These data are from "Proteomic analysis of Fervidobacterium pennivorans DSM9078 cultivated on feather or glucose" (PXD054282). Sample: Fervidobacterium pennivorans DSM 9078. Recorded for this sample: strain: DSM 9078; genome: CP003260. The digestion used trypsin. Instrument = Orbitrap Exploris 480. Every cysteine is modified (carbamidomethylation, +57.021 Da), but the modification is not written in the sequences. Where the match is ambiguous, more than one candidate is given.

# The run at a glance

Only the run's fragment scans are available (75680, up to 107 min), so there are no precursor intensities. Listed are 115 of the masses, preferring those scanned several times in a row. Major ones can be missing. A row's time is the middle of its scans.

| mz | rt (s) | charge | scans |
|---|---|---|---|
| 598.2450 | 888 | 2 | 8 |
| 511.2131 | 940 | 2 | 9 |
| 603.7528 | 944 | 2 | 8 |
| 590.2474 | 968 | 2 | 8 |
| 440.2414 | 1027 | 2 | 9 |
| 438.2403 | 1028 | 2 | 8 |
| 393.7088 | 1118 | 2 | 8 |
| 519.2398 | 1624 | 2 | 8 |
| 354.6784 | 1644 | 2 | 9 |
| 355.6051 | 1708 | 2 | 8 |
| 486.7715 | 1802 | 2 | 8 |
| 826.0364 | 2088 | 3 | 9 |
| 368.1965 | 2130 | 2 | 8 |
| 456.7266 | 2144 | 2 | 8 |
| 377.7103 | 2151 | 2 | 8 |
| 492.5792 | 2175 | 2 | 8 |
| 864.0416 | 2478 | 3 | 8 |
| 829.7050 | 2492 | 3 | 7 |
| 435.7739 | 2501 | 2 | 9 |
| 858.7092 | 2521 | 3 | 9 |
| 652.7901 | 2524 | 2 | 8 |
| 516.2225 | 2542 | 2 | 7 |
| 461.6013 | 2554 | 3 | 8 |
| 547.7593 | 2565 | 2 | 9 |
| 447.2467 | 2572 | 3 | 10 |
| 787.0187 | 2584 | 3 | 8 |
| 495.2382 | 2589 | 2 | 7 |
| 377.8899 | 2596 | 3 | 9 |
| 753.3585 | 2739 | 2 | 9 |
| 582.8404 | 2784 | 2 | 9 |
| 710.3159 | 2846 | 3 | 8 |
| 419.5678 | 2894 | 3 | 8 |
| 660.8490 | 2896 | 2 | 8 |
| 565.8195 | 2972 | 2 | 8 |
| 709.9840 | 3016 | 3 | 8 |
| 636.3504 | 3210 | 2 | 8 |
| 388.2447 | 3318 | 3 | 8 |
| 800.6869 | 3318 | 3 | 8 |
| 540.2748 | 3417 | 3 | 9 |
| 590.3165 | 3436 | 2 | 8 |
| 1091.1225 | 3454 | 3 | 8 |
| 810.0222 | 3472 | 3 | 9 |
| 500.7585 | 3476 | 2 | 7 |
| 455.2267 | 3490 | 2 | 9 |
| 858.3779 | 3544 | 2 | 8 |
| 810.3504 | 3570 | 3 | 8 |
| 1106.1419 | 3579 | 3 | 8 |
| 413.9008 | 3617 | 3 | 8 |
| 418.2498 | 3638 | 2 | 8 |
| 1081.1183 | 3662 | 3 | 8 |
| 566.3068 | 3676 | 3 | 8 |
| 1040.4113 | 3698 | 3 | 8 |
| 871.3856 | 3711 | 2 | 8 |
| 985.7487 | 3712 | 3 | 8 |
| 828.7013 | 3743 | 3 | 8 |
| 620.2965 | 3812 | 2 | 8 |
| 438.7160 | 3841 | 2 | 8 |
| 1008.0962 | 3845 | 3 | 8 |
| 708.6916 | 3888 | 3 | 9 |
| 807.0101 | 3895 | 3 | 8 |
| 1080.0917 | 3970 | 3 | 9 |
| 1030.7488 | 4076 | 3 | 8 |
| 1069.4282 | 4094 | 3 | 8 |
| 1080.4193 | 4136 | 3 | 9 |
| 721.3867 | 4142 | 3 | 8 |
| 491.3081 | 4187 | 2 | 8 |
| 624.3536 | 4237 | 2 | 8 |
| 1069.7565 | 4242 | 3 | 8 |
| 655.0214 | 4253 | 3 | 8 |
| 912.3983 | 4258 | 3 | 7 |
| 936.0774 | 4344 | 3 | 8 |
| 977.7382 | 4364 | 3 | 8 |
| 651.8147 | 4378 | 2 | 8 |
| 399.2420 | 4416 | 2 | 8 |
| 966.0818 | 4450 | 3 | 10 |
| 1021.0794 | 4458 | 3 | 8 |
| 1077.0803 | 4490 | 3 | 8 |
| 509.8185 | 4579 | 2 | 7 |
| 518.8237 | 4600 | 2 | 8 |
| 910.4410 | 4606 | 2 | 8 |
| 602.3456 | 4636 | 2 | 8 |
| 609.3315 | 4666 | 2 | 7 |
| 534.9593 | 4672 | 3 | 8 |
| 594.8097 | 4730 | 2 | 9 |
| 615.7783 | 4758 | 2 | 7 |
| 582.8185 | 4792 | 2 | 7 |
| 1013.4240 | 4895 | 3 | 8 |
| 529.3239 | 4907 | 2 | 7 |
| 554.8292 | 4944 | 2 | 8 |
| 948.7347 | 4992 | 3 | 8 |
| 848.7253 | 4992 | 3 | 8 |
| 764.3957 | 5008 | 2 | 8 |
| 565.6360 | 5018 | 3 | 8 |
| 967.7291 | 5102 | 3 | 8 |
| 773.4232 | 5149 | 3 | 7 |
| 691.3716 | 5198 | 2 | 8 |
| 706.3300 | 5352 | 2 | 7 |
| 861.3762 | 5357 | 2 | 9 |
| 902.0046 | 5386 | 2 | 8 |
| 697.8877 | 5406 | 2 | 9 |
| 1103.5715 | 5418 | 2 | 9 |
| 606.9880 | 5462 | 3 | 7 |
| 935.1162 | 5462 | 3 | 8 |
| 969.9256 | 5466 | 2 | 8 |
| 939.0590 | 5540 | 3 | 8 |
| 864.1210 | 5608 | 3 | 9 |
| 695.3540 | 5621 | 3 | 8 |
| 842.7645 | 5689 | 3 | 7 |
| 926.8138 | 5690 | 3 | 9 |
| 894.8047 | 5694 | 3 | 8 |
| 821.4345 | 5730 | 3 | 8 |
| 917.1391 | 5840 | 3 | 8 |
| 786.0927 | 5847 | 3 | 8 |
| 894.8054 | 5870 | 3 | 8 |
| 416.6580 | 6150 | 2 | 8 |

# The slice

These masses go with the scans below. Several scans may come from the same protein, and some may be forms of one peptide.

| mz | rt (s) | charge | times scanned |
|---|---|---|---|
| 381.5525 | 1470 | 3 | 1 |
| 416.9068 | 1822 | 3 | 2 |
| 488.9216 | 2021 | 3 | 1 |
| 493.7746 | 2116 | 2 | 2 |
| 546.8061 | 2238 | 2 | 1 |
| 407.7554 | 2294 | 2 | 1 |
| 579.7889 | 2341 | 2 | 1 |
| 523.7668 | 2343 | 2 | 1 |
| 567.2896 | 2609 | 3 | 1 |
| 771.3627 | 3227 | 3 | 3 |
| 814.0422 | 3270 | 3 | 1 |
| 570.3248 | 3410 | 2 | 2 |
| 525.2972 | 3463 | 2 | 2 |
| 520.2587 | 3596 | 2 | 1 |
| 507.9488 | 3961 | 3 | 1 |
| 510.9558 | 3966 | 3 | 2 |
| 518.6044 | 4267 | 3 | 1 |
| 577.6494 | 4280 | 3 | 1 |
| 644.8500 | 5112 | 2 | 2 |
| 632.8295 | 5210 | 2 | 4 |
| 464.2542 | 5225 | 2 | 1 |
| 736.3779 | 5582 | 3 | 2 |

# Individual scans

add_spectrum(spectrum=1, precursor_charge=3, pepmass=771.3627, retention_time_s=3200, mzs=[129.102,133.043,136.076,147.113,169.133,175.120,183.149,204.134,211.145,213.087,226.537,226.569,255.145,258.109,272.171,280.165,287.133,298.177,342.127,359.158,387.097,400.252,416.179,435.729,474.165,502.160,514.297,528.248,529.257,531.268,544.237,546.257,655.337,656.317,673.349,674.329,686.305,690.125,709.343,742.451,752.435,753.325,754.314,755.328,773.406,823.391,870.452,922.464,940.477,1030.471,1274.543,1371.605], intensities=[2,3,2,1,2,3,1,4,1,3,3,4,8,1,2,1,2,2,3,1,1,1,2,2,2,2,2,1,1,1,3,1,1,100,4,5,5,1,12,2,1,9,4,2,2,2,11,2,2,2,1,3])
Candidate sequences:
  TGQEQPVTVPDECPVCGGPVGK picked at isotope +1 99%
Source protein: DNA ligase (ligA, H9UB41)
Matched peaks:
129.102,y1-H2O
133.043,Imm-C(cam)
147.113,y1
204.134,y2
280.165,int(PVT-H2O)
287.133,b3
298.177,int(PVT)
342.127,int(PDE)
400.252,y4
416.179,b4
435.729,y9(2+)
502.160,int(PDEC)
514.297,y6
544.237,b5
674.329,y7
686.305,y13(2+)
773.406,y8
823.391,b8-H2O
870.452,y9
922.464,b9-H2O
940.477,b9
1030.471,y10
1274.543,y12
1371.605,y13

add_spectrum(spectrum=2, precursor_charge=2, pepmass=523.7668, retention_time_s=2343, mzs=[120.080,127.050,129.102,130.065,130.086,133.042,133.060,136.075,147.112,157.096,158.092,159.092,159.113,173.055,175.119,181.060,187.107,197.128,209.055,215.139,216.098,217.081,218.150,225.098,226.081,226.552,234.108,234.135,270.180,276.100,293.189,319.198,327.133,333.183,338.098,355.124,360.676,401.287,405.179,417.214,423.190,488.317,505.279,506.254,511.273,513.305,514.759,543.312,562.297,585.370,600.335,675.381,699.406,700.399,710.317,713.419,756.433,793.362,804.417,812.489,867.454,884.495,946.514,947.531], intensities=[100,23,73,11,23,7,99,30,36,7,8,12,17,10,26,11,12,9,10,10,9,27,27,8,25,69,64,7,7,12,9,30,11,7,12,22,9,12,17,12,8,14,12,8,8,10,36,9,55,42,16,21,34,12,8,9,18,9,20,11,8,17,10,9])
Candidate sequences:
  QNELGWTAK 99%
Source protein: DNA ligase (ligA, H9UB41)
Matched peaks:
129.102,y1-H2O
130.086,y1-NH3
147.112,y1
159.092,Imm-W
218.150,y2
225.098,b2-H2O
226.081,b2-NH3
319.198,y3
355.124,b3-NH3
505.279,y4
514.759,prec-H2O(2+)
562.297,y5
675.381,y6
710.317,b6-H2O
804.417,y7
Further peaks fit a co-eluting peptide: GDFTEHQGNPSLLR (3+), giving b2 173.055, y1 175.119, y3 401.287, y4 488.317, y5 585.370, y7 756.433, y8 884.495

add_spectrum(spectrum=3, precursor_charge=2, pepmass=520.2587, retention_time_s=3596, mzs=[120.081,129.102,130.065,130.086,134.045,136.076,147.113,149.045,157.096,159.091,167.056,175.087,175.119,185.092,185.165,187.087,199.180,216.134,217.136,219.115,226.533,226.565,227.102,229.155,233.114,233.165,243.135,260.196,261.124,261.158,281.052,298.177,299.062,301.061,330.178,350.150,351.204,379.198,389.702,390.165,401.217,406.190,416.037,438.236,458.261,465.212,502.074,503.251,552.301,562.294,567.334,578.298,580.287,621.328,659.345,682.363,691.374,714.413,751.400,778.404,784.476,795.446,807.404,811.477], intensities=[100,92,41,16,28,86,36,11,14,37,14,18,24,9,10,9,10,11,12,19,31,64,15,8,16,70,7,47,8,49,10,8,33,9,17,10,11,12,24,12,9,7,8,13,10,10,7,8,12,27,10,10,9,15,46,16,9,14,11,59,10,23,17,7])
Candidate sequences:
  SKLEYWVD 70%
Source protein: DNA ligase (ligA, H9UB41), if the peptide is right
Matched peaks:
134.045,y1
136.076,Imm-Y
159.091,Imm-W
216.134,b2
233.114,y2
458.261,b4
621.328,b5
807.404,b6

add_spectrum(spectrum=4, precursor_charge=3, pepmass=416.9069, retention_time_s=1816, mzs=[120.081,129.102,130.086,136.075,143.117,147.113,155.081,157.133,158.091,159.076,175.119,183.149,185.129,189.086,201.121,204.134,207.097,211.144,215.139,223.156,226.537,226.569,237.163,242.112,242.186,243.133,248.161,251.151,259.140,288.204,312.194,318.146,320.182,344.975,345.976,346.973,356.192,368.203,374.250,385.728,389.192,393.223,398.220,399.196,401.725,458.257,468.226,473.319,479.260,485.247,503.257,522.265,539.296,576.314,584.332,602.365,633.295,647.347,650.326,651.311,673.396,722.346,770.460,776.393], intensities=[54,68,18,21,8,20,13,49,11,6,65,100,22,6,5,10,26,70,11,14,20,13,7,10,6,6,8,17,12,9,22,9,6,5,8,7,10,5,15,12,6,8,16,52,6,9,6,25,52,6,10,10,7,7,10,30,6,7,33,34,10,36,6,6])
Candidate sequences:
  HLLDPAEVAKR 99%
Source protein: DNA ligase (ligA, H9UB41)
Matched peaks:
158.091,y1-NH3
175.119,y1
223.156,a2
237.163,y4(2+)
251.151,b2
374.250,y3
385.728,y7(2+)
473.319,y4
479.260,b4
576.314,b5
602.365,y5
647.347,b6
673.396,y6
770.460,y7
776.393,b7

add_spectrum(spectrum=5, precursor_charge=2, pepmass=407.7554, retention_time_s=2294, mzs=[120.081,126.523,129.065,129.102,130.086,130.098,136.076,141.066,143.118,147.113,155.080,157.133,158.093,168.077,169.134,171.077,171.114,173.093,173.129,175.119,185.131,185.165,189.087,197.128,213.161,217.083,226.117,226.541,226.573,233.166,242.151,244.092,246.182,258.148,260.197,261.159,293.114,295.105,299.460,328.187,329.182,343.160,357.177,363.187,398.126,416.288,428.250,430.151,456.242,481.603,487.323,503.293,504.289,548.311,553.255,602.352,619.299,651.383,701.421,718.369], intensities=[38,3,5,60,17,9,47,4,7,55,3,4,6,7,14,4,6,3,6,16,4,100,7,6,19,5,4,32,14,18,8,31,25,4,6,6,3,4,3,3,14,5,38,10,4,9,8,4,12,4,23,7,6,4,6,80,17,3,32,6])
Candidate sequences:
  LVDAGLVK 99%
Source protein: DNA ligase (ligA, H9UB41)
Matched peaks:
129.065,int(AG)
129.102,y1-H2O
130.086,y1-NH3
143.118,int(GL-CO)
147.113,y1
171.114,int(GL)
185.165,a2
213.161,b2
242.151,int(AGL)
244.092,int(DAG)
246.182,y2
328.187,b3
343.160,int(VDAG)
357.177,int(DAGL)
416.288,y4
428.250,a5
456.242,b5
487.323,y5
602.352,y6
701.421,y7

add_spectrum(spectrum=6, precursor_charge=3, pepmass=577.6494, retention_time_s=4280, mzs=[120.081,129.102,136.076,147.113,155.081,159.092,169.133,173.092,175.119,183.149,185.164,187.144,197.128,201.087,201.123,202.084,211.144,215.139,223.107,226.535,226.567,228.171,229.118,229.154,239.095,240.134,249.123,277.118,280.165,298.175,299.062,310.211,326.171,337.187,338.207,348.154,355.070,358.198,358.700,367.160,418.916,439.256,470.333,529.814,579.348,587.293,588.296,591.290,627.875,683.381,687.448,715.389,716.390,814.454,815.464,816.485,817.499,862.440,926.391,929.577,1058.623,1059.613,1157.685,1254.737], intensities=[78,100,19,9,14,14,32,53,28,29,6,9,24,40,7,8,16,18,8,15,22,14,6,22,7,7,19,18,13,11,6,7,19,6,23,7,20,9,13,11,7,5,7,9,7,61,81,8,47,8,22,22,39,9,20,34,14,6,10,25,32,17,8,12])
Candidate sequences:
  AEFEPVELEGTIIKR 99%
Source protein: DNA ligase (ligA, H9UB41)
Matched peaks:
120.081,Imm-F
173.092,a2
175.119,y1
201.087,b2
326.171,int(EPV)
348.154,b3
439.256,int(PVEL)
529.814,y9(2+)
579.348,y10(2+)
627.875,y11(2+)
683.381,y12-H2O(2+)
687.448,y6
816.485,y7
929.577,y8
1058.623,y9
1157.685,y10
1254.737,y11

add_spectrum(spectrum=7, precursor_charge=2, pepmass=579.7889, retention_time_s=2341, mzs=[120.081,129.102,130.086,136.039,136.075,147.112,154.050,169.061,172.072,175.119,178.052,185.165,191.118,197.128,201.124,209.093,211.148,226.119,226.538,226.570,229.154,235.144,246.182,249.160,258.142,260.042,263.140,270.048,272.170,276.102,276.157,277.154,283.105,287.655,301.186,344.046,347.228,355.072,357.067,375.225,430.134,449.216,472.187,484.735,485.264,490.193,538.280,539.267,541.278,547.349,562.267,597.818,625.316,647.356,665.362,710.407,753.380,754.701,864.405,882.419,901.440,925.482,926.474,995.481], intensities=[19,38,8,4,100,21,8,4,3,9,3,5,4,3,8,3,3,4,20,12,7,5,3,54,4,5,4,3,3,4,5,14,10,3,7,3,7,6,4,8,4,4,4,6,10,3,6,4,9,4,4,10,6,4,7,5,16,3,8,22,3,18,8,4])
Candidate sequences:
  YLEGASYVEK 99%
Source protein: dITP/XTP pyrophosphatase (Ferpe_0044, H9U9L3)
Matched peaks:
129.102,y1-H2O
130.086,y1-NH3
136.075,Imm-Y
147.112,y1
235.144,int(YV-CO)
249.160,a2
258.142,y2-H2O
263.140,int(YV)
276.157,y2
277.154,b2
375.225,y3
538.280,y4
625.316,y5
753.380,y7
864.405,y8-H2O
882.419,y8

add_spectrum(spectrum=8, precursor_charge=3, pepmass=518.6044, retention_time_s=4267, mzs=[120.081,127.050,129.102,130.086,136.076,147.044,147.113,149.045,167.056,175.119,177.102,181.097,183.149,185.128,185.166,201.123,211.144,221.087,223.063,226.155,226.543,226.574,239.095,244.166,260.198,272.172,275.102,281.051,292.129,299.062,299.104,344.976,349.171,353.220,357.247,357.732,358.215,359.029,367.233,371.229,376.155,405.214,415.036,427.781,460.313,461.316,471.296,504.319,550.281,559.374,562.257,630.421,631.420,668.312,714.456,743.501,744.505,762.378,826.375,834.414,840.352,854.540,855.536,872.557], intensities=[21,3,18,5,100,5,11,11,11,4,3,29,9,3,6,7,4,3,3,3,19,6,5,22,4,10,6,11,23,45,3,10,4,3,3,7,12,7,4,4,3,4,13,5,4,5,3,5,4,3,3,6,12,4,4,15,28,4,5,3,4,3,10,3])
Candidate sequences:
  GDKGFGYDPIFIPK 90%
Source protein: dITP/XTP pyrophosphatase (Ferpe_0044, H9U9L3)
Matched peaks:
120.081,Imm-F
129.102,y1-H2O
130.086,y1-NH3
136.076,Imm-Y
147.113,y1
226.155,y2-H2O
244.166,y2
357.247,y3
357.732,y6(2+)
358.215,int(PIF)
471.296,int(PIFI)
504.319,y4
562.257,b6
714.456,y6
840.352,b8
Further peaks fit a co-eluting peptide: YQLAVSLLK (2+), giving y2 260.198, b2 292.129, b3 405.214, y4 460.313, y6 630.421, y7 743.501

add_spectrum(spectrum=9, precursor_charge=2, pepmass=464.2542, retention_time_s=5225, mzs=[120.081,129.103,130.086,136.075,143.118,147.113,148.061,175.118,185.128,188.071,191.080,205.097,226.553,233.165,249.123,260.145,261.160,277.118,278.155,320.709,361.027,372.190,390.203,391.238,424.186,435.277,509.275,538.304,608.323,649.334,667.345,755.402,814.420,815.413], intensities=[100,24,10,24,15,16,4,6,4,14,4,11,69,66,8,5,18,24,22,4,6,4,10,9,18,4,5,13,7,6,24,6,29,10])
Candidate sequences:
  LFEFLMK 99%
Source protein: dITP/XTP pyrophosphatase (Ferpe_0044, H9U9L3)
Matched peaks:
120.081,Imm-F
129.103,y1-H2O
130.086,y1-NH3
147.113,y1
233.165,a2
249.123,int(FE-CO)
260.145,y2-H2O
261.160,b2
277.118,int(FE)
278.155,y2
372.190,b3-H2O
390.203,b3
391.238,y3
424.186,int(FEF)
538.304,y4
649.334,y5-H2O
667.345,y5
814.420,y6

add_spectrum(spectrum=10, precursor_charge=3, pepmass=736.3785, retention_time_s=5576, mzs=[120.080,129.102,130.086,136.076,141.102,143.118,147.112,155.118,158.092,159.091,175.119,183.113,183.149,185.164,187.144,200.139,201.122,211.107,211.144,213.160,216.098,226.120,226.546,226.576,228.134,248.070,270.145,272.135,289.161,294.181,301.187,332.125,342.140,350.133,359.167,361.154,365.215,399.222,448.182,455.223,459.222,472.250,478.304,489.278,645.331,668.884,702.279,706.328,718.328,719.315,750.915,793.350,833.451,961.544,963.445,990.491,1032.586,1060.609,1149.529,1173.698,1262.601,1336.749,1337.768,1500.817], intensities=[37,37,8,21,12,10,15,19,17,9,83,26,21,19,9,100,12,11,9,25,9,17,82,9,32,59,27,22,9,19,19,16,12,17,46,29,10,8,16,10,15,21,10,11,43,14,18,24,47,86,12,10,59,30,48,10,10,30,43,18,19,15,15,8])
Candidate sequences:
  NLDSFMYYIVKPQQYGLK 90%
Source protein: DNA ligase (ligA, H9UB41)
Matched peaks:
120.080,Imm-F
129.102,y1-H2O
130.086,y1-NH3
136.076,Imm-Y
147.112,y1
200.139,a2
211.107,b2-NH3
228.134,b2
332.125,int(DSF-H2O)
350.133,int(DSF)
668.884,y11(2+)
833.451,y7
961.544,y8
990.491,y16(2+)
1060.609,y9
1173.698,y10
1336.749,y11

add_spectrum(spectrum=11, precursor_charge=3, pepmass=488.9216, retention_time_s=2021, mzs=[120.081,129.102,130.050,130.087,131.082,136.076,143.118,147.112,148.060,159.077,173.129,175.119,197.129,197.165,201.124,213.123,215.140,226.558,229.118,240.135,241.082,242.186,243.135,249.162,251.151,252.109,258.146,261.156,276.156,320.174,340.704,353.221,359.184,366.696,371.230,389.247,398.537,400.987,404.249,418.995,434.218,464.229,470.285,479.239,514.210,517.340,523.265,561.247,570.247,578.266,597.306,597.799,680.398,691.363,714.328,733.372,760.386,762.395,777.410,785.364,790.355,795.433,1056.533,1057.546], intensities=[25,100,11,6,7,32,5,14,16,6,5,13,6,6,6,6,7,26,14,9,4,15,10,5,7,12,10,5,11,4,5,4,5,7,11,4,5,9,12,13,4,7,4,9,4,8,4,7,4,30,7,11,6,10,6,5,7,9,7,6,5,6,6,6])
Candidate sequences:
  ASLHNFDYIKEK 99%
Source protein: DNA ligase (ligA, H9UB41)
Matched peaks:
120.081,Imm-F
129.102,y1-H2O
130.087,y1-NH3
131.082,a2
136.076,Imm-Y
147.112,y1
159.077,b2
258.146,y2-H2O
276.156,y2
340.704,y5(2+)
353.221,int(IKE-H2O)
371.230,int(IKE)
398.537,y9(3+)
404.249,y3
514.210,int(HNFD)
517.340,y4
523.265,b5
597.306,y9(2+)
680.398,y5
777.410,y6-H2O
785.364,b7
795.433,y6
1056.533,y8

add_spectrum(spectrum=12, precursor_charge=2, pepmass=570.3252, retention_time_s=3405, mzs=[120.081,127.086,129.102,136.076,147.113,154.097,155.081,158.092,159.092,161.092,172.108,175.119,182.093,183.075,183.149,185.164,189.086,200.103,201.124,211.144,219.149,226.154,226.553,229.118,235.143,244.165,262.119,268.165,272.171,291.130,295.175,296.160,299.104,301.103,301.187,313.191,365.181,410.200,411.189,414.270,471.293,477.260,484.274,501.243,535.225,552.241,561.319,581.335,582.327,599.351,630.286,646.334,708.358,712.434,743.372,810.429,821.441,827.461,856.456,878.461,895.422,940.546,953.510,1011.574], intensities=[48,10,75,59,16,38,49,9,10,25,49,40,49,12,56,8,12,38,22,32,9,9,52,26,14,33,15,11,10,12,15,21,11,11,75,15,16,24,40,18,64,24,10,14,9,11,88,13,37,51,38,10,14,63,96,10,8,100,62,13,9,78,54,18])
Candidate sequences:
  QALDIQGLGPK 99%
Source protein: DNA ligase (ligA, H9UB41)
Matched peaks:
127.086,int(GP-CO)
129.102,y1-H2O
147.113,y1
155.081,int(GP)
172.108,a2
182.093,b2-H2O
183.075,b2-NH3
200.103,b2
201.124,int(LD-CO)
226.154,y2-H2O
229.118,int(LD)
244.165,y2
268.165,int(LGP)
295.175,b3-H2O
296.160,b3-NH3
301.187,y3
313.191,b3
410.200,b4-H2O
411.189,b4-NH3
414.270,y4
471.293,y5
561.319,prec-H2O(2+)
582.327,y6-NH3
599.351,y6
712.434,y7
810.429,y8-NH3
827.461,y8
940.546,y9
1011.574,y10
Further peaks fit a co-eluting peptide: TSPLIEYYR (2+), giving y1 175.119, b2 189.086, y3 501.243, y4 630.286, y5 743.372, y6 856.456, y7 953.510

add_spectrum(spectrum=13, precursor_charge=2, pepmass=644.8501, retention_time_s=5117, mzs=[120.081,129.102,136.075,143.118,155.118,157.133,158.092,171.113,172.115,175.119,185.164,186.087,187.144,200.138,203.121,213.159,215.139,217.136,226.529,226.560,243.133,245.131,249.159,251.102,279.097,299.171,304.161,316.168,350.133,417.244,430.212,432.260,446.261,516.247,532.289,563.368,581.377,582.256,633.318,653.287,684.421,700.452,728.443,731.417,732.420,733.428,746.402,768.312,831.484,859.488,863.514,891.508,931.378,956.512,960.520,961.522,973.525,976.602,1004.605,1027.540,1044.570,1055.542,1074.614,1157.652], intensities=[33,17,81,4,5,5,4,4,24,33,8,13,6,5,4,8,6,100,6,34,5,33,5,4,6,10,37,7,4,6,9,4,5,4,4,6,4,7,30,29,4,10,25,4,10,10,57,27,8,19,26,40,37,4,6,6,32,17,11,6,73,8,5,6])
Candidate sequences:
  MIANILSEIER 99%
Source protein: DNA ligase (ligA, H9UB41)
Matched peaks:
158.092,y1-NH3
175.119,y1
186.087,int(AN)
215.139,int(EI-CO)
217.136,a2
243.133,int(EI)
245.131,b2
299.171,int(IAN)
304.161,y2
316.168,b3
417.244,y3
430.212,b4
633.318,y5
746.402,y6
859.488,y7
956.512,y8-NH3
973.525,y8
1027.540,y9-NH3
1044.570,y9
1157.652,y10
Further peaks fit a co-eluting peptide: LRLPTFYIYDAYDER (3+), giving b5 581.377, y5 653.287, b6 728.443, y6 768.312, b7 891.508, y7 931.378

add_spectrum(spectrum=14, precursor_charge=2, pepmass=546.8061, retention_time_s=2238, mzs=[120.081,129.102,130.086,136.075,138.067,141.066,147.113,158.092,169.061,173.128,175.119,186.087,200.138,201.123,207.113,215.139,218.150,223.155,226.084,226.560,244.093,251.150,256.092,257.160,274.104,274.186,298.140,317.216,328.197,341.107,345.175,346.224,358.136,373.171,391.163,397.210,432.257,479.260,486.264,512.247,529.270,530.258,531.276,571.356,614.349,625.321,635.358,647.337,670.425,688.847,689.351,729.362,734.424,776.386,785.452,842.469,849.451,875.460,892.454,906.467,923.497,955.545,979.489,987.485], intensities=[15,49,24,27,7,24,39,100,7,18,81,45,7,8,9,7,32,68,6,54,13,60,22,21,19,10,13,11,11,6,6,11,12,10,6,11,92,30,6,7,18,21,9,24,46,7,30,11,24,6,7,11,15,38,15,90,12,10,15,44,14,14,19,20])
Compared with scan 4, this peptide measures about 156.10 Da lighter. Recurring here: that scan's b2, b4 and b7. Moved by the same mass: that scan's y3 to 218.150 (y2 here), y4 to 317.216 (y3 here), y7 to 614.349 (y6 here).
Candidate sequences:
  HLLDPAEVAK 99%
Source protein: DNA ligase (ligA, H9UB41)
Matched peaks:
129.102,y1-H2O
130.086,y1-NH3
147.113,y1
200.138,y2-H2O
201.123,y2-NH3
218.150,y2
223.155,a2
251.150,b2
298.140,int(PAE)
317.216,y3
346.224,b3-H2O
397.210,int(LDPA)
479.260,b4
614.349,y6
776.386,b7
842.469,y8
875.460,b8
955.545,y9

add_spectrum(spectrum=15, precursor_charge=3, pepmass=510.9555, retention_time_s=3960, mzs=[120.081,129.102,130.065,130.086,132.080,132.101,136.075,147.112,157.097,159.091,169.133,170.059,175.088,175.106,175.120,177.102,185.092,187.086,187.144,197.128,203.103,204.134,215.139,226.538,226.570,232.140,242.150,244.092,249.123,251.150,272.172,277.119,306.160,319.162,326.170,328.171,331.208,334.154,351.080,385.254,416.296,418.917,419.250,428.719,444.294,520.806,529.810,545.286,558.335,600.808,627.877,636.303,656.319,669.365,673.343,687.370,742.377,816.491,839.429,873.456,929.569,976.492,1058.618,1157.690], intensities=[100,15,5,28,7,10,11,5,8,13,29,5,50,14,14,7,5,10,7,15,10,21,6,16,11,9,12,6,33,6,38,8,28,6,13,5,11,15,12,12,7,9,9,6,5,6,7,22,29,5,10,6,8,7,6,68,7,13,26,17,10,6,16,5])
Against scan 6, this peptide measures about 200.08 Da lighter. The peaks in common include that scan's y1, y7, y8, y9, y9(2+), y10 and y11(2+).
Candidate sequences:
  FEPVELEGTIIKR 90%
Source protein: DNA ligase (ligA, H9UB41)
Matched peaks:
120.081,Imm-F
175.120,y1
249.123,a2
277.119,b2
326.170,int(EPV)
416.296,y3
418.917,y11(3+)
419.250,y11(3+) M+1
520.806,y9-H2O(2+)
529.810,y9(2+)
627.877,y11(2+)
816.491,y7
929.569,y8
1058.618,y9
1157.690,y10

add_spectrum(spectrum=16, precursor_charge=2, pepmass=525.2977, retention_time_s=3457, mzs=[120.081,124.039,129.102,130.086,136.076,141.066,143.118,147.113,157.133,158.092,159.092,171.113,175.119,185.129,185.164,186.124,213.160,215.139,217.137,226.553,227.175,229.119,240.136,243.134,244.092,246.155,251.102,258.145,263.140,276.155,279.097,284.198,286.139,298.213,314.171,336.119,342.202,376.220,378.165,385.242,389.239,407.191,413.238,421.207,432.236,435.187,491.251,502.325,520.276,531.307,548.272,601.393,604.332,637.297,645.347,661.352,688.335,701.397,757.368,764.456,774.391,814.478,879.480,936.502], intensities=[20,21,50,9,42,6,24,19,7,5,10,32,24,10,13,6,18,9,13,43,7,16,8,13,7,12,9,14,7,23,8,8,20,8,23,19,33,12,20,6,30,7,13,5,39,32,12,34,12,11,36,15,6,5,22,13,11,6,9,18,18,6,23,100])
Candidate sequences:
  IGDYVLIEK 99%
Source protein: DNA ligase (ligA, H9UB41)
Matched peaks:
129.102,y1-H2O
130.086,y1-NH3
136.076,Imm-Y
143.118,a2
147.113,y1
171.113,b2
258.145,a3
276.155,y2
286.139,b3
336.119,int(GDY)
376.220,int(YVL)
378.165,int(DYV)
389.239,y3
435.187,int(GDYV)
491.251,int(DYVL)
502.325,y4
520.276,a5
548.272,b5
601.393,y5
661.352,b6
764.456,y6
879.480,y7
936.502,y8
Further peaks fit a co-eluting peptide: MLKEEGIENVWAR (3+), giving y1 175.119, y2 246.155, y3 432.236, y4 531.307, y5 645.347, b6 688.335, y6 774.391

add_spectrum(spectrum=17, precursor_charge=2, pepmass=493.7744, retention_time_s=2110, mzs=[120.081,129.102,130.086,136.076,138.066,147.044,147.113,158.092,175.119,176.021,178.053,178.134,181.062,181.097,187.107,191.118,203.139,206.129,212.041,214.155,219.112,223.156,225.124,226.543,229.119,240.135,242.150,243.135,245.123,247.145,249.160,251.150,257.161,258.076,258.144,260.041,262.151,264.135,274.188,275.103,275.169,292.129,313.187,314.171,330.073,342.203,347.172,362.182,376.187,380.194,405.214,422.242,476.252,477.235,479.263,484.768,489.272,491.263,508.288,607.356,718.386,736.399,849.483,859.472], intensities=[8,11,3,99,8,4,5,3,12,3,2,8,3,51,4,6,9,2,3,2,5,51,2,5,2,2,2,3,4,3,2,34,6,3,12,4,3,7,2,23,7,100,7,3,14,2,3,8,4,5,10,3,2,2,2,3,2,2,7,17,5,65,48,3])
Candidate sequences:
  HLEVFVSR 99%
Source protein: DNA ligase (ligA, H9UB41)
Matched peaks:
120.081,Imm-F
158.092,y1-NH3
175.119,y1
223.156,a2
240.135,b4(2+)
245.123,y2-NH3
251.150,b2
262.151,y2
342.203,int(LEV)
362.182,b3-H2O
376.187,int(EVF)
380.194,b3
479.263,b4
484.768,prec-H2O(2+)
489.272,int(LEVF)
491.263,y4-NH3
508.288,y4
607.356,y5
718.386,y6-H2O
736.399,y6
849.483,y7

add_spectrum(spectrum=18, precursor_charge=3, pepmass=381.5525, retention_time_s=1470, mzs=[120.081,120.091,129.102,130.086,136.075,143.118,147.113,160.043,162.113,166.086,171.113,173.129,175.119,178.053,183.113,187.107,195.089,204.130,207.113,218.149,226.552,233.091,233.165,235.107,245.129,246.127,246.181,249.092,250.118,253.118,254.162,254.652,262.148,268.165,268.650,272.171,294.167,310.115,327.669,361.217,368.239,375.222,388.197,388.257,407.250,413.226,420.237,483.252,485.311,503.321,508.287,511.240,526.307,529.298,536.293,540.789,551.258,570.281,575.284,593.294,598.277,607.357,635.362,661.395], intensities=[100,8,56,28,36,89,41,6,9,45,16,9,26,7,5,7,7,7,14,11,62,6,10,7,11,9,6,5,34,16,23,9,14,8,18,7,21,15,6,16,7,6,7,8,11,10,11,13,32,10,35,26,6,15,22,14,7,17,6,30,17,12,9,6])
Relative to scan 17, the neutral mass is about 156.10 Da heavier. Recurring here: that scan's y1, y2, y4 and y5. Shifted by that mass: scan 17's b2 to 407.250 (b3 here), b3 to 536.293 (b4 here), b4 to 635.362 (b5 here).
Candidate sequences:
  RHLEVFVSR 99%
Source protein: DNA ligase (ligA, H9UB41)
Matched peaks:
120.081,Imm-F
175.119,y1
204.130,b3(2+)
245.129,y2-NH3
254.652,y4(2+)
262.148,y2
268.650,b4(2+)
294.167,b2
361.217,y3
407.250,b3
508.287,y4
536.293,b4
607.357,y5
635.362,b5

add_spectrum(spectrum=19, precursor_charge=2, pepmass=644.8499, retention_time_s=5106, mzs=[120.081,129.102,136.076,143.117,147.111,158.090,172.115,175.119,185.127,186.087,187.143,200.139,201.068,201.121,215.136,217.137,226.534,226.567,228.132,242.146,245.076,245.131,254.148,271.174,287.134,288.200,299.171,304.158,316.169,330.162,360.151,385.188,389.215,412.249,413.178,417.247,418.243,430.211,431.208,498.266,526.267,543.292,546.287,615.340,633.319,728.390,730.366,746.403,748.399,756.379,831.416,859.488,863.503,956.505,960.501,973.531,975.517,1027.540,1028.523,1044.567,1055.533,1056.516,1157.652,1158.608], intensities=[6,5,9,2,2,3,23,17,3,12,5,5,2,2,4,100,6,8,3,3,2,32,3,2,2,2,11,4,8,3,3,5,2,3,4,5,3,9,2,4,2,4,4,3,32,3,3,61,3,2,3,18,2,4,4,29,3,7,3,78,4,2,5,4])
Same precursor as scan 13 and at about the same time. Shared peaks include that scan's y2, y3, y5, y6, y7, y8, y9 and y10.
Candidate sequences:
  MIANILSEIER 99%
Source protein: DNA ligase (ligA, H9UB41)
Matched peaks:
158.090,y1-NH3
175.119,y1
185.127,int(IA)
186.087,int(AN)
200.139,int(NI-CO)
217.137,a2
228.132,int(NI)
245.131,b2
287.134,y2-NH3
299.171,int(IAN)
304.158,y2
316.169,b3
417.247,y3
430.211,b4
526.267,b5-NH3
543.292,b5
546.287,y4
633.319,y5
728.390,y6-H2O
746.403,y6
859.488,y7
956.505,y8-NH3
973.531,y8
1027.540,y9-NH3
1044.567,y9
1157.652,y10

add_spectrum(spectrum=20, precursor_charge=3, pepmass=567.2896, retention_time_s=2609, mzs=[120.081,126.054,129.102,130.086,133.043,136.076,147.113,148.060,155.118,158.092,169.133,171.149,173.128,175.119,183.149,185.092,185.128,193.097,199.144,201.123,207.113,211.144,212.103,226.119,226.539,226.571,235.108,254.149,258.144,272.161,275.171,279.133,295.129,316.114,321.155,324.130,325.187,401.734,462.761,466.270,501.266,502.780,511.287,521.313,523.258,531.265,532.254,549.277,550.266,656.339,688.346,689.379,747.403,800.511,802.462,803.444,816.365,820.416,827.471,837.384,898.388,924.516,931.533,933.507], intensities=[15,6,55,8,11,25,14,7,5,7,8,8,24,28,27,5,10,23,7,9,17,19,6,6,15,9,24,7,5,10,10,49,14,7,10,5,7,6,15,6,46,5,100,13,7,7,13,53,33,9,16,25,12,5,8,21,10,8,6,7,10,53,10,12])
Candidate sequences:
  GYDKTFGELGEEVKK 60%
Source protein: dITP/XTP pyrophosphatase (Ferpe_0044, H9U9L3), if the peptide is right
Matched peaks:
120.081,Imm-F
129.102,y1-H2O
130.086,y1-NH3
136.076,Imm-Y
147.113,y1
193.097,a2
401.734,y7(2+)
689.379,y6
802.462,y7
898.388,b8

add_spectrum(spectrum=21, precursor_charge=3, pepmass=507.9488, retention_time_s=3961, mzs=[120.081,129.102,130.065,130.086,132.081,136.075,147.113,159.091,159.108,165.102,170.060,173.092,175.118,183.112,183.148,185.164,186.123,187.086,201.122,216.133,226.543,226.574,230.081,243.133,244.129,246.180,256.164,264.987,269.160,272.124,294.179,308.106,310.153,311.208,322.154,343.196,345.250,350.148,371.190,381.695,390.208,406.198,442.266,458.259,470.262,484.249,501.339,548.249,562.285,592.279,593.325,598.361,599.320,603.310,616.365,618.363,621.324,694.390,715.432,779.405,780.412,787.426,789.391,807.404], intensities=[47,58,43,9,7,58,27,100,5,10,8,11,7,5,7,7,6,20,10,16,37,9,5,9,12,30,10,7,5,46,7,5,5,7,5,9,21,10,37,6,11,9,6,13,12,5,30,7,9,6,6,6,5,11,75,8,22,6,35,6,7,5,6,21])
Candidate sequences:
  SKLEYWVDGVVVK 99%
Source protein: DNA ligase (ligA, H9UB41)
Matched peaks:
129.102,y1-H2O
130.086,y1-NH3
136.075,Imm-Y
147.113,y1
159.091,Imm-W
216.133,b2
243.133,int(LE)
246.180,y2
256.164,int(GVV)
272.124,int(VDG)
311.208,b3-H2O
322.154,int(YW-CO)
345.250,y3
350.148,int(YW)
371.190,int(VDGV)
406.198,int(LEY)
458.259,b4
501.339,y5
592.279,int(LEYW)
593.325,a5
598.361,y6-H2O
603.310,b5-H2O
616.365,y6
621.324,b5
715.432,y7
779.405,a6
789.391,b6-H2O
807.404,b6

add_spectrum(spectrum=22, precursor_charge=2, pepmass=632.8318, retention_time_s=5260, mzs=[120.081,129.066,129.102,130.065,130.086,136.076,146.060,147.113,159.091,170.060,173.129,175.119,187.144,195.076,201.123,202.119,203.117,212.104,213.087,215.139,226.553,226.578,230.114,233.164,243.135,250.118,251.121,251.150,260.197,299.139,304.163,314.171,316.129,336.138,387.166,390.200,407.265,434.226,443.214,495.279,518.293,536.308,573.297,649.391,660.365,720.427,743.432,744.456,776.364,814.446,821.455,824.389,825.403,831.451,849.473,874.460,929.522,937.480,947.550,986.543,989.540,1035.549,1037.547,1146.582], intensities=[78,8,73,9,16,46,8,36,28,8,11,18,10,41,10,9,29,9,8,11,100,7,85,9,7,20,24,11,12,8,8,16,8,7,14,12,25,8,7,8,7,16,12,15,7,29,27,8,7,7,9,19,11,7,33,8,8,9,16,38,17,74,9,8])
Candidate sequences:
  TQWEALEFLK 99%
Source protein: DNA ligase (ligA, H9UB41)
Matched peaks:
120.081,Imm-F
129.102,y1-H2O
130.086,y1-NH3
147.113,y1
159.091,Imm-W
202.119,a2
212.104,b2-H2O
213.087,b2-NH3
215.139,int(LE-CO)
230.114,b2
243.135,int(LE)
260.197,y2
314.171,int(EAL)
316.129,int(WE)
387.166,int(WEA)
390.200,int(LEF)
407.265,y3
443.214,int(EALE)
518.293,y4-H2O
536.308,y4
649.391,y5
720.427,y6
849.473,y7
1035.549,y8
1146.582,y9-NH3

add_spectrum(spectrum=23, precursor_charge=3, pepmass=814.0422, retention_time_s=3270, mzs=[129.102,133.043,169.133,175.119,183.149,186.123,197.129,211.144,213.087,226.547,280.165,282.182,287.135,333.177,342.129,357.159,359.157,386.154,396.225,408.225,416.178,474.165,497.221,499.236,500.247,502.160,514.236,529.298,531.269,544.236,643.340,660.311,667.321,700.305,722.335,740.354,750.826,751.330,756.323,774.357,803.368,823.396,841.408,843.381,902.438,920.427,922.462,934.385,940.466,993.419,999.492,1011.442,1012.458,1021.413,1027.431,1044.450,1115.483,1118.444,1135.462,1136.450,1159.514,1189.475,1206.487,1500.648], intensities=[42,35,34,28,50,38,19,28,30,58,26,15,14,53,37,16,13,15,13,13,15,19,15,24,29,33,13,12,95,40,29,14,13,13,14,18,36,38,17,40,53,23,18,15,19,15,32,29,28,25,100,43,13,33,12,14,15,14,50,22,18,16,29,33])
Candidate sequences:
  TGQEQPVTVPDECPVCGGPVGKE 99%
Source protein: DNA ligase (ligA, H9UB41)
Matched peaks:
133.043,Imm-C(cam)
287.135,b3
333.177,y3
342.129,int(PDE)
357.159,int(CPV)
416.178,b4
500.247,y10(2+)
502.160,int(PDEC)
529.298,y5
544.236,b5
643.340,y7
740.354,b7
750.826,y14(2+)
751.330,y14(2+) M+1
803.368,y8
823.396,b8-H2O
841.408,b8
902.438,y9
922.462,b9-H2O
940.466,b9
999.492,y10
1159.514,y11
1500.648,y14

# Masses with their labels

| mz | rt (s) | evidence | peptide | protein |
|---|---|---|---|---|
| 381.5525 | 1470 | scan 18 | RHLEVFVSR | ligA |
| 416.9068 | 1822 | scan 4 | HLLDPAEVAKR | ligA |
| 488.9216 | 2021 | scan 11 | ASLHNFDYIKEK | ligA |
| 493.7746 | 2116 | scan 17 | HLEVFVSR | ligA |
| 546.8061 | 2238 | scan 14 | HLLDPAEVAK | ligA |
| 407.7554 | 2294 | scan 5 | LVDAGLVK | ligA |
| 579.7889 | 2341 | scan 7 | YLEGASYVEK | dITP/XTP pyrophosphatase (H9U9L3) |
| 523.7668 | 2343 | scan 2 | QNELGWTAK | ligA |
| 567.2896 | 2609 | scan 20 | GYDKTFGELGEEVKK (uncertain) | dITP/XTP pyrophosphatase (H9U9L3), if the peptide is right |
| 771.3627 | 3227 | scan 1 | TGQEQPVTVPDECPVCGGPVGK picked at isotope +1 | ligA |
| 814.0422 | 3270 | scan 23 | TGQEQPVTVPDECPVCGGPVGKE | ligA |
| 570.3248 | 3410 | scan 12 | QALDIQGLGPK | ligA |
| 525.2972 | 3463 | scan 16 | IGDYVLIEK | ligA |
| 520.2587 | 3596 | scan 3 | SKLEYWVD (uncertain) | ligA, if the peptide is right |
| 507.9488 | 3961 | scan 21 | SKLEYWVDGVVVK | ligA |
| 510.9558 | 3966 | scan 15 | FEPVELEGTIIKR | ligA |
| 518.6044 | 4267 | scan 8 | GDKGFGYDPIFIPK | dITP/XTP pyrophosphatase (H9U9L3) |
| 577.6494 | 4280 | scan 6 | AEFEPVELEGTIIKR | ligA |
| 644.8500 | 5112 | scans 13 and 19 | MIANILSEIER | ligA |
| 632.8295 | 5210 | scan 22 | TQWEALEFLK | ligA |
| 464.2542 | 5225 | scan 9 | LFEFLMK | dITP/XTP pyrophosphatase (H9U9L3) |
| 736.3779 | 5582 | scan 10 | NLDSFMYYIVKPQQYGLK | ligA |

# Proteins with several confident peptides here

- Scans 1, 2, 4, 5, 6, 10, 11, 12, 13, 14, 15, 16, 17, 18, 19, 21, 22 and 23: 17 peptides of DNA ligase (ligA, H9UB41). These scans cover residues 204-242, 273-285, 292-300, 336-362, 366-374, 391-413, 433-452, 457-464 and 487-497 of its 672 residues. Scan 3 may belong here too.
- Scans 7, 8 and 9: 3 peptides of dITP/XTP pyrophosphatase (Ferpe_0044, H9U9L3). These scans cover residues 98-107, 156-169 and 196-202 of its 208 residues. Scan 20 may belong here too.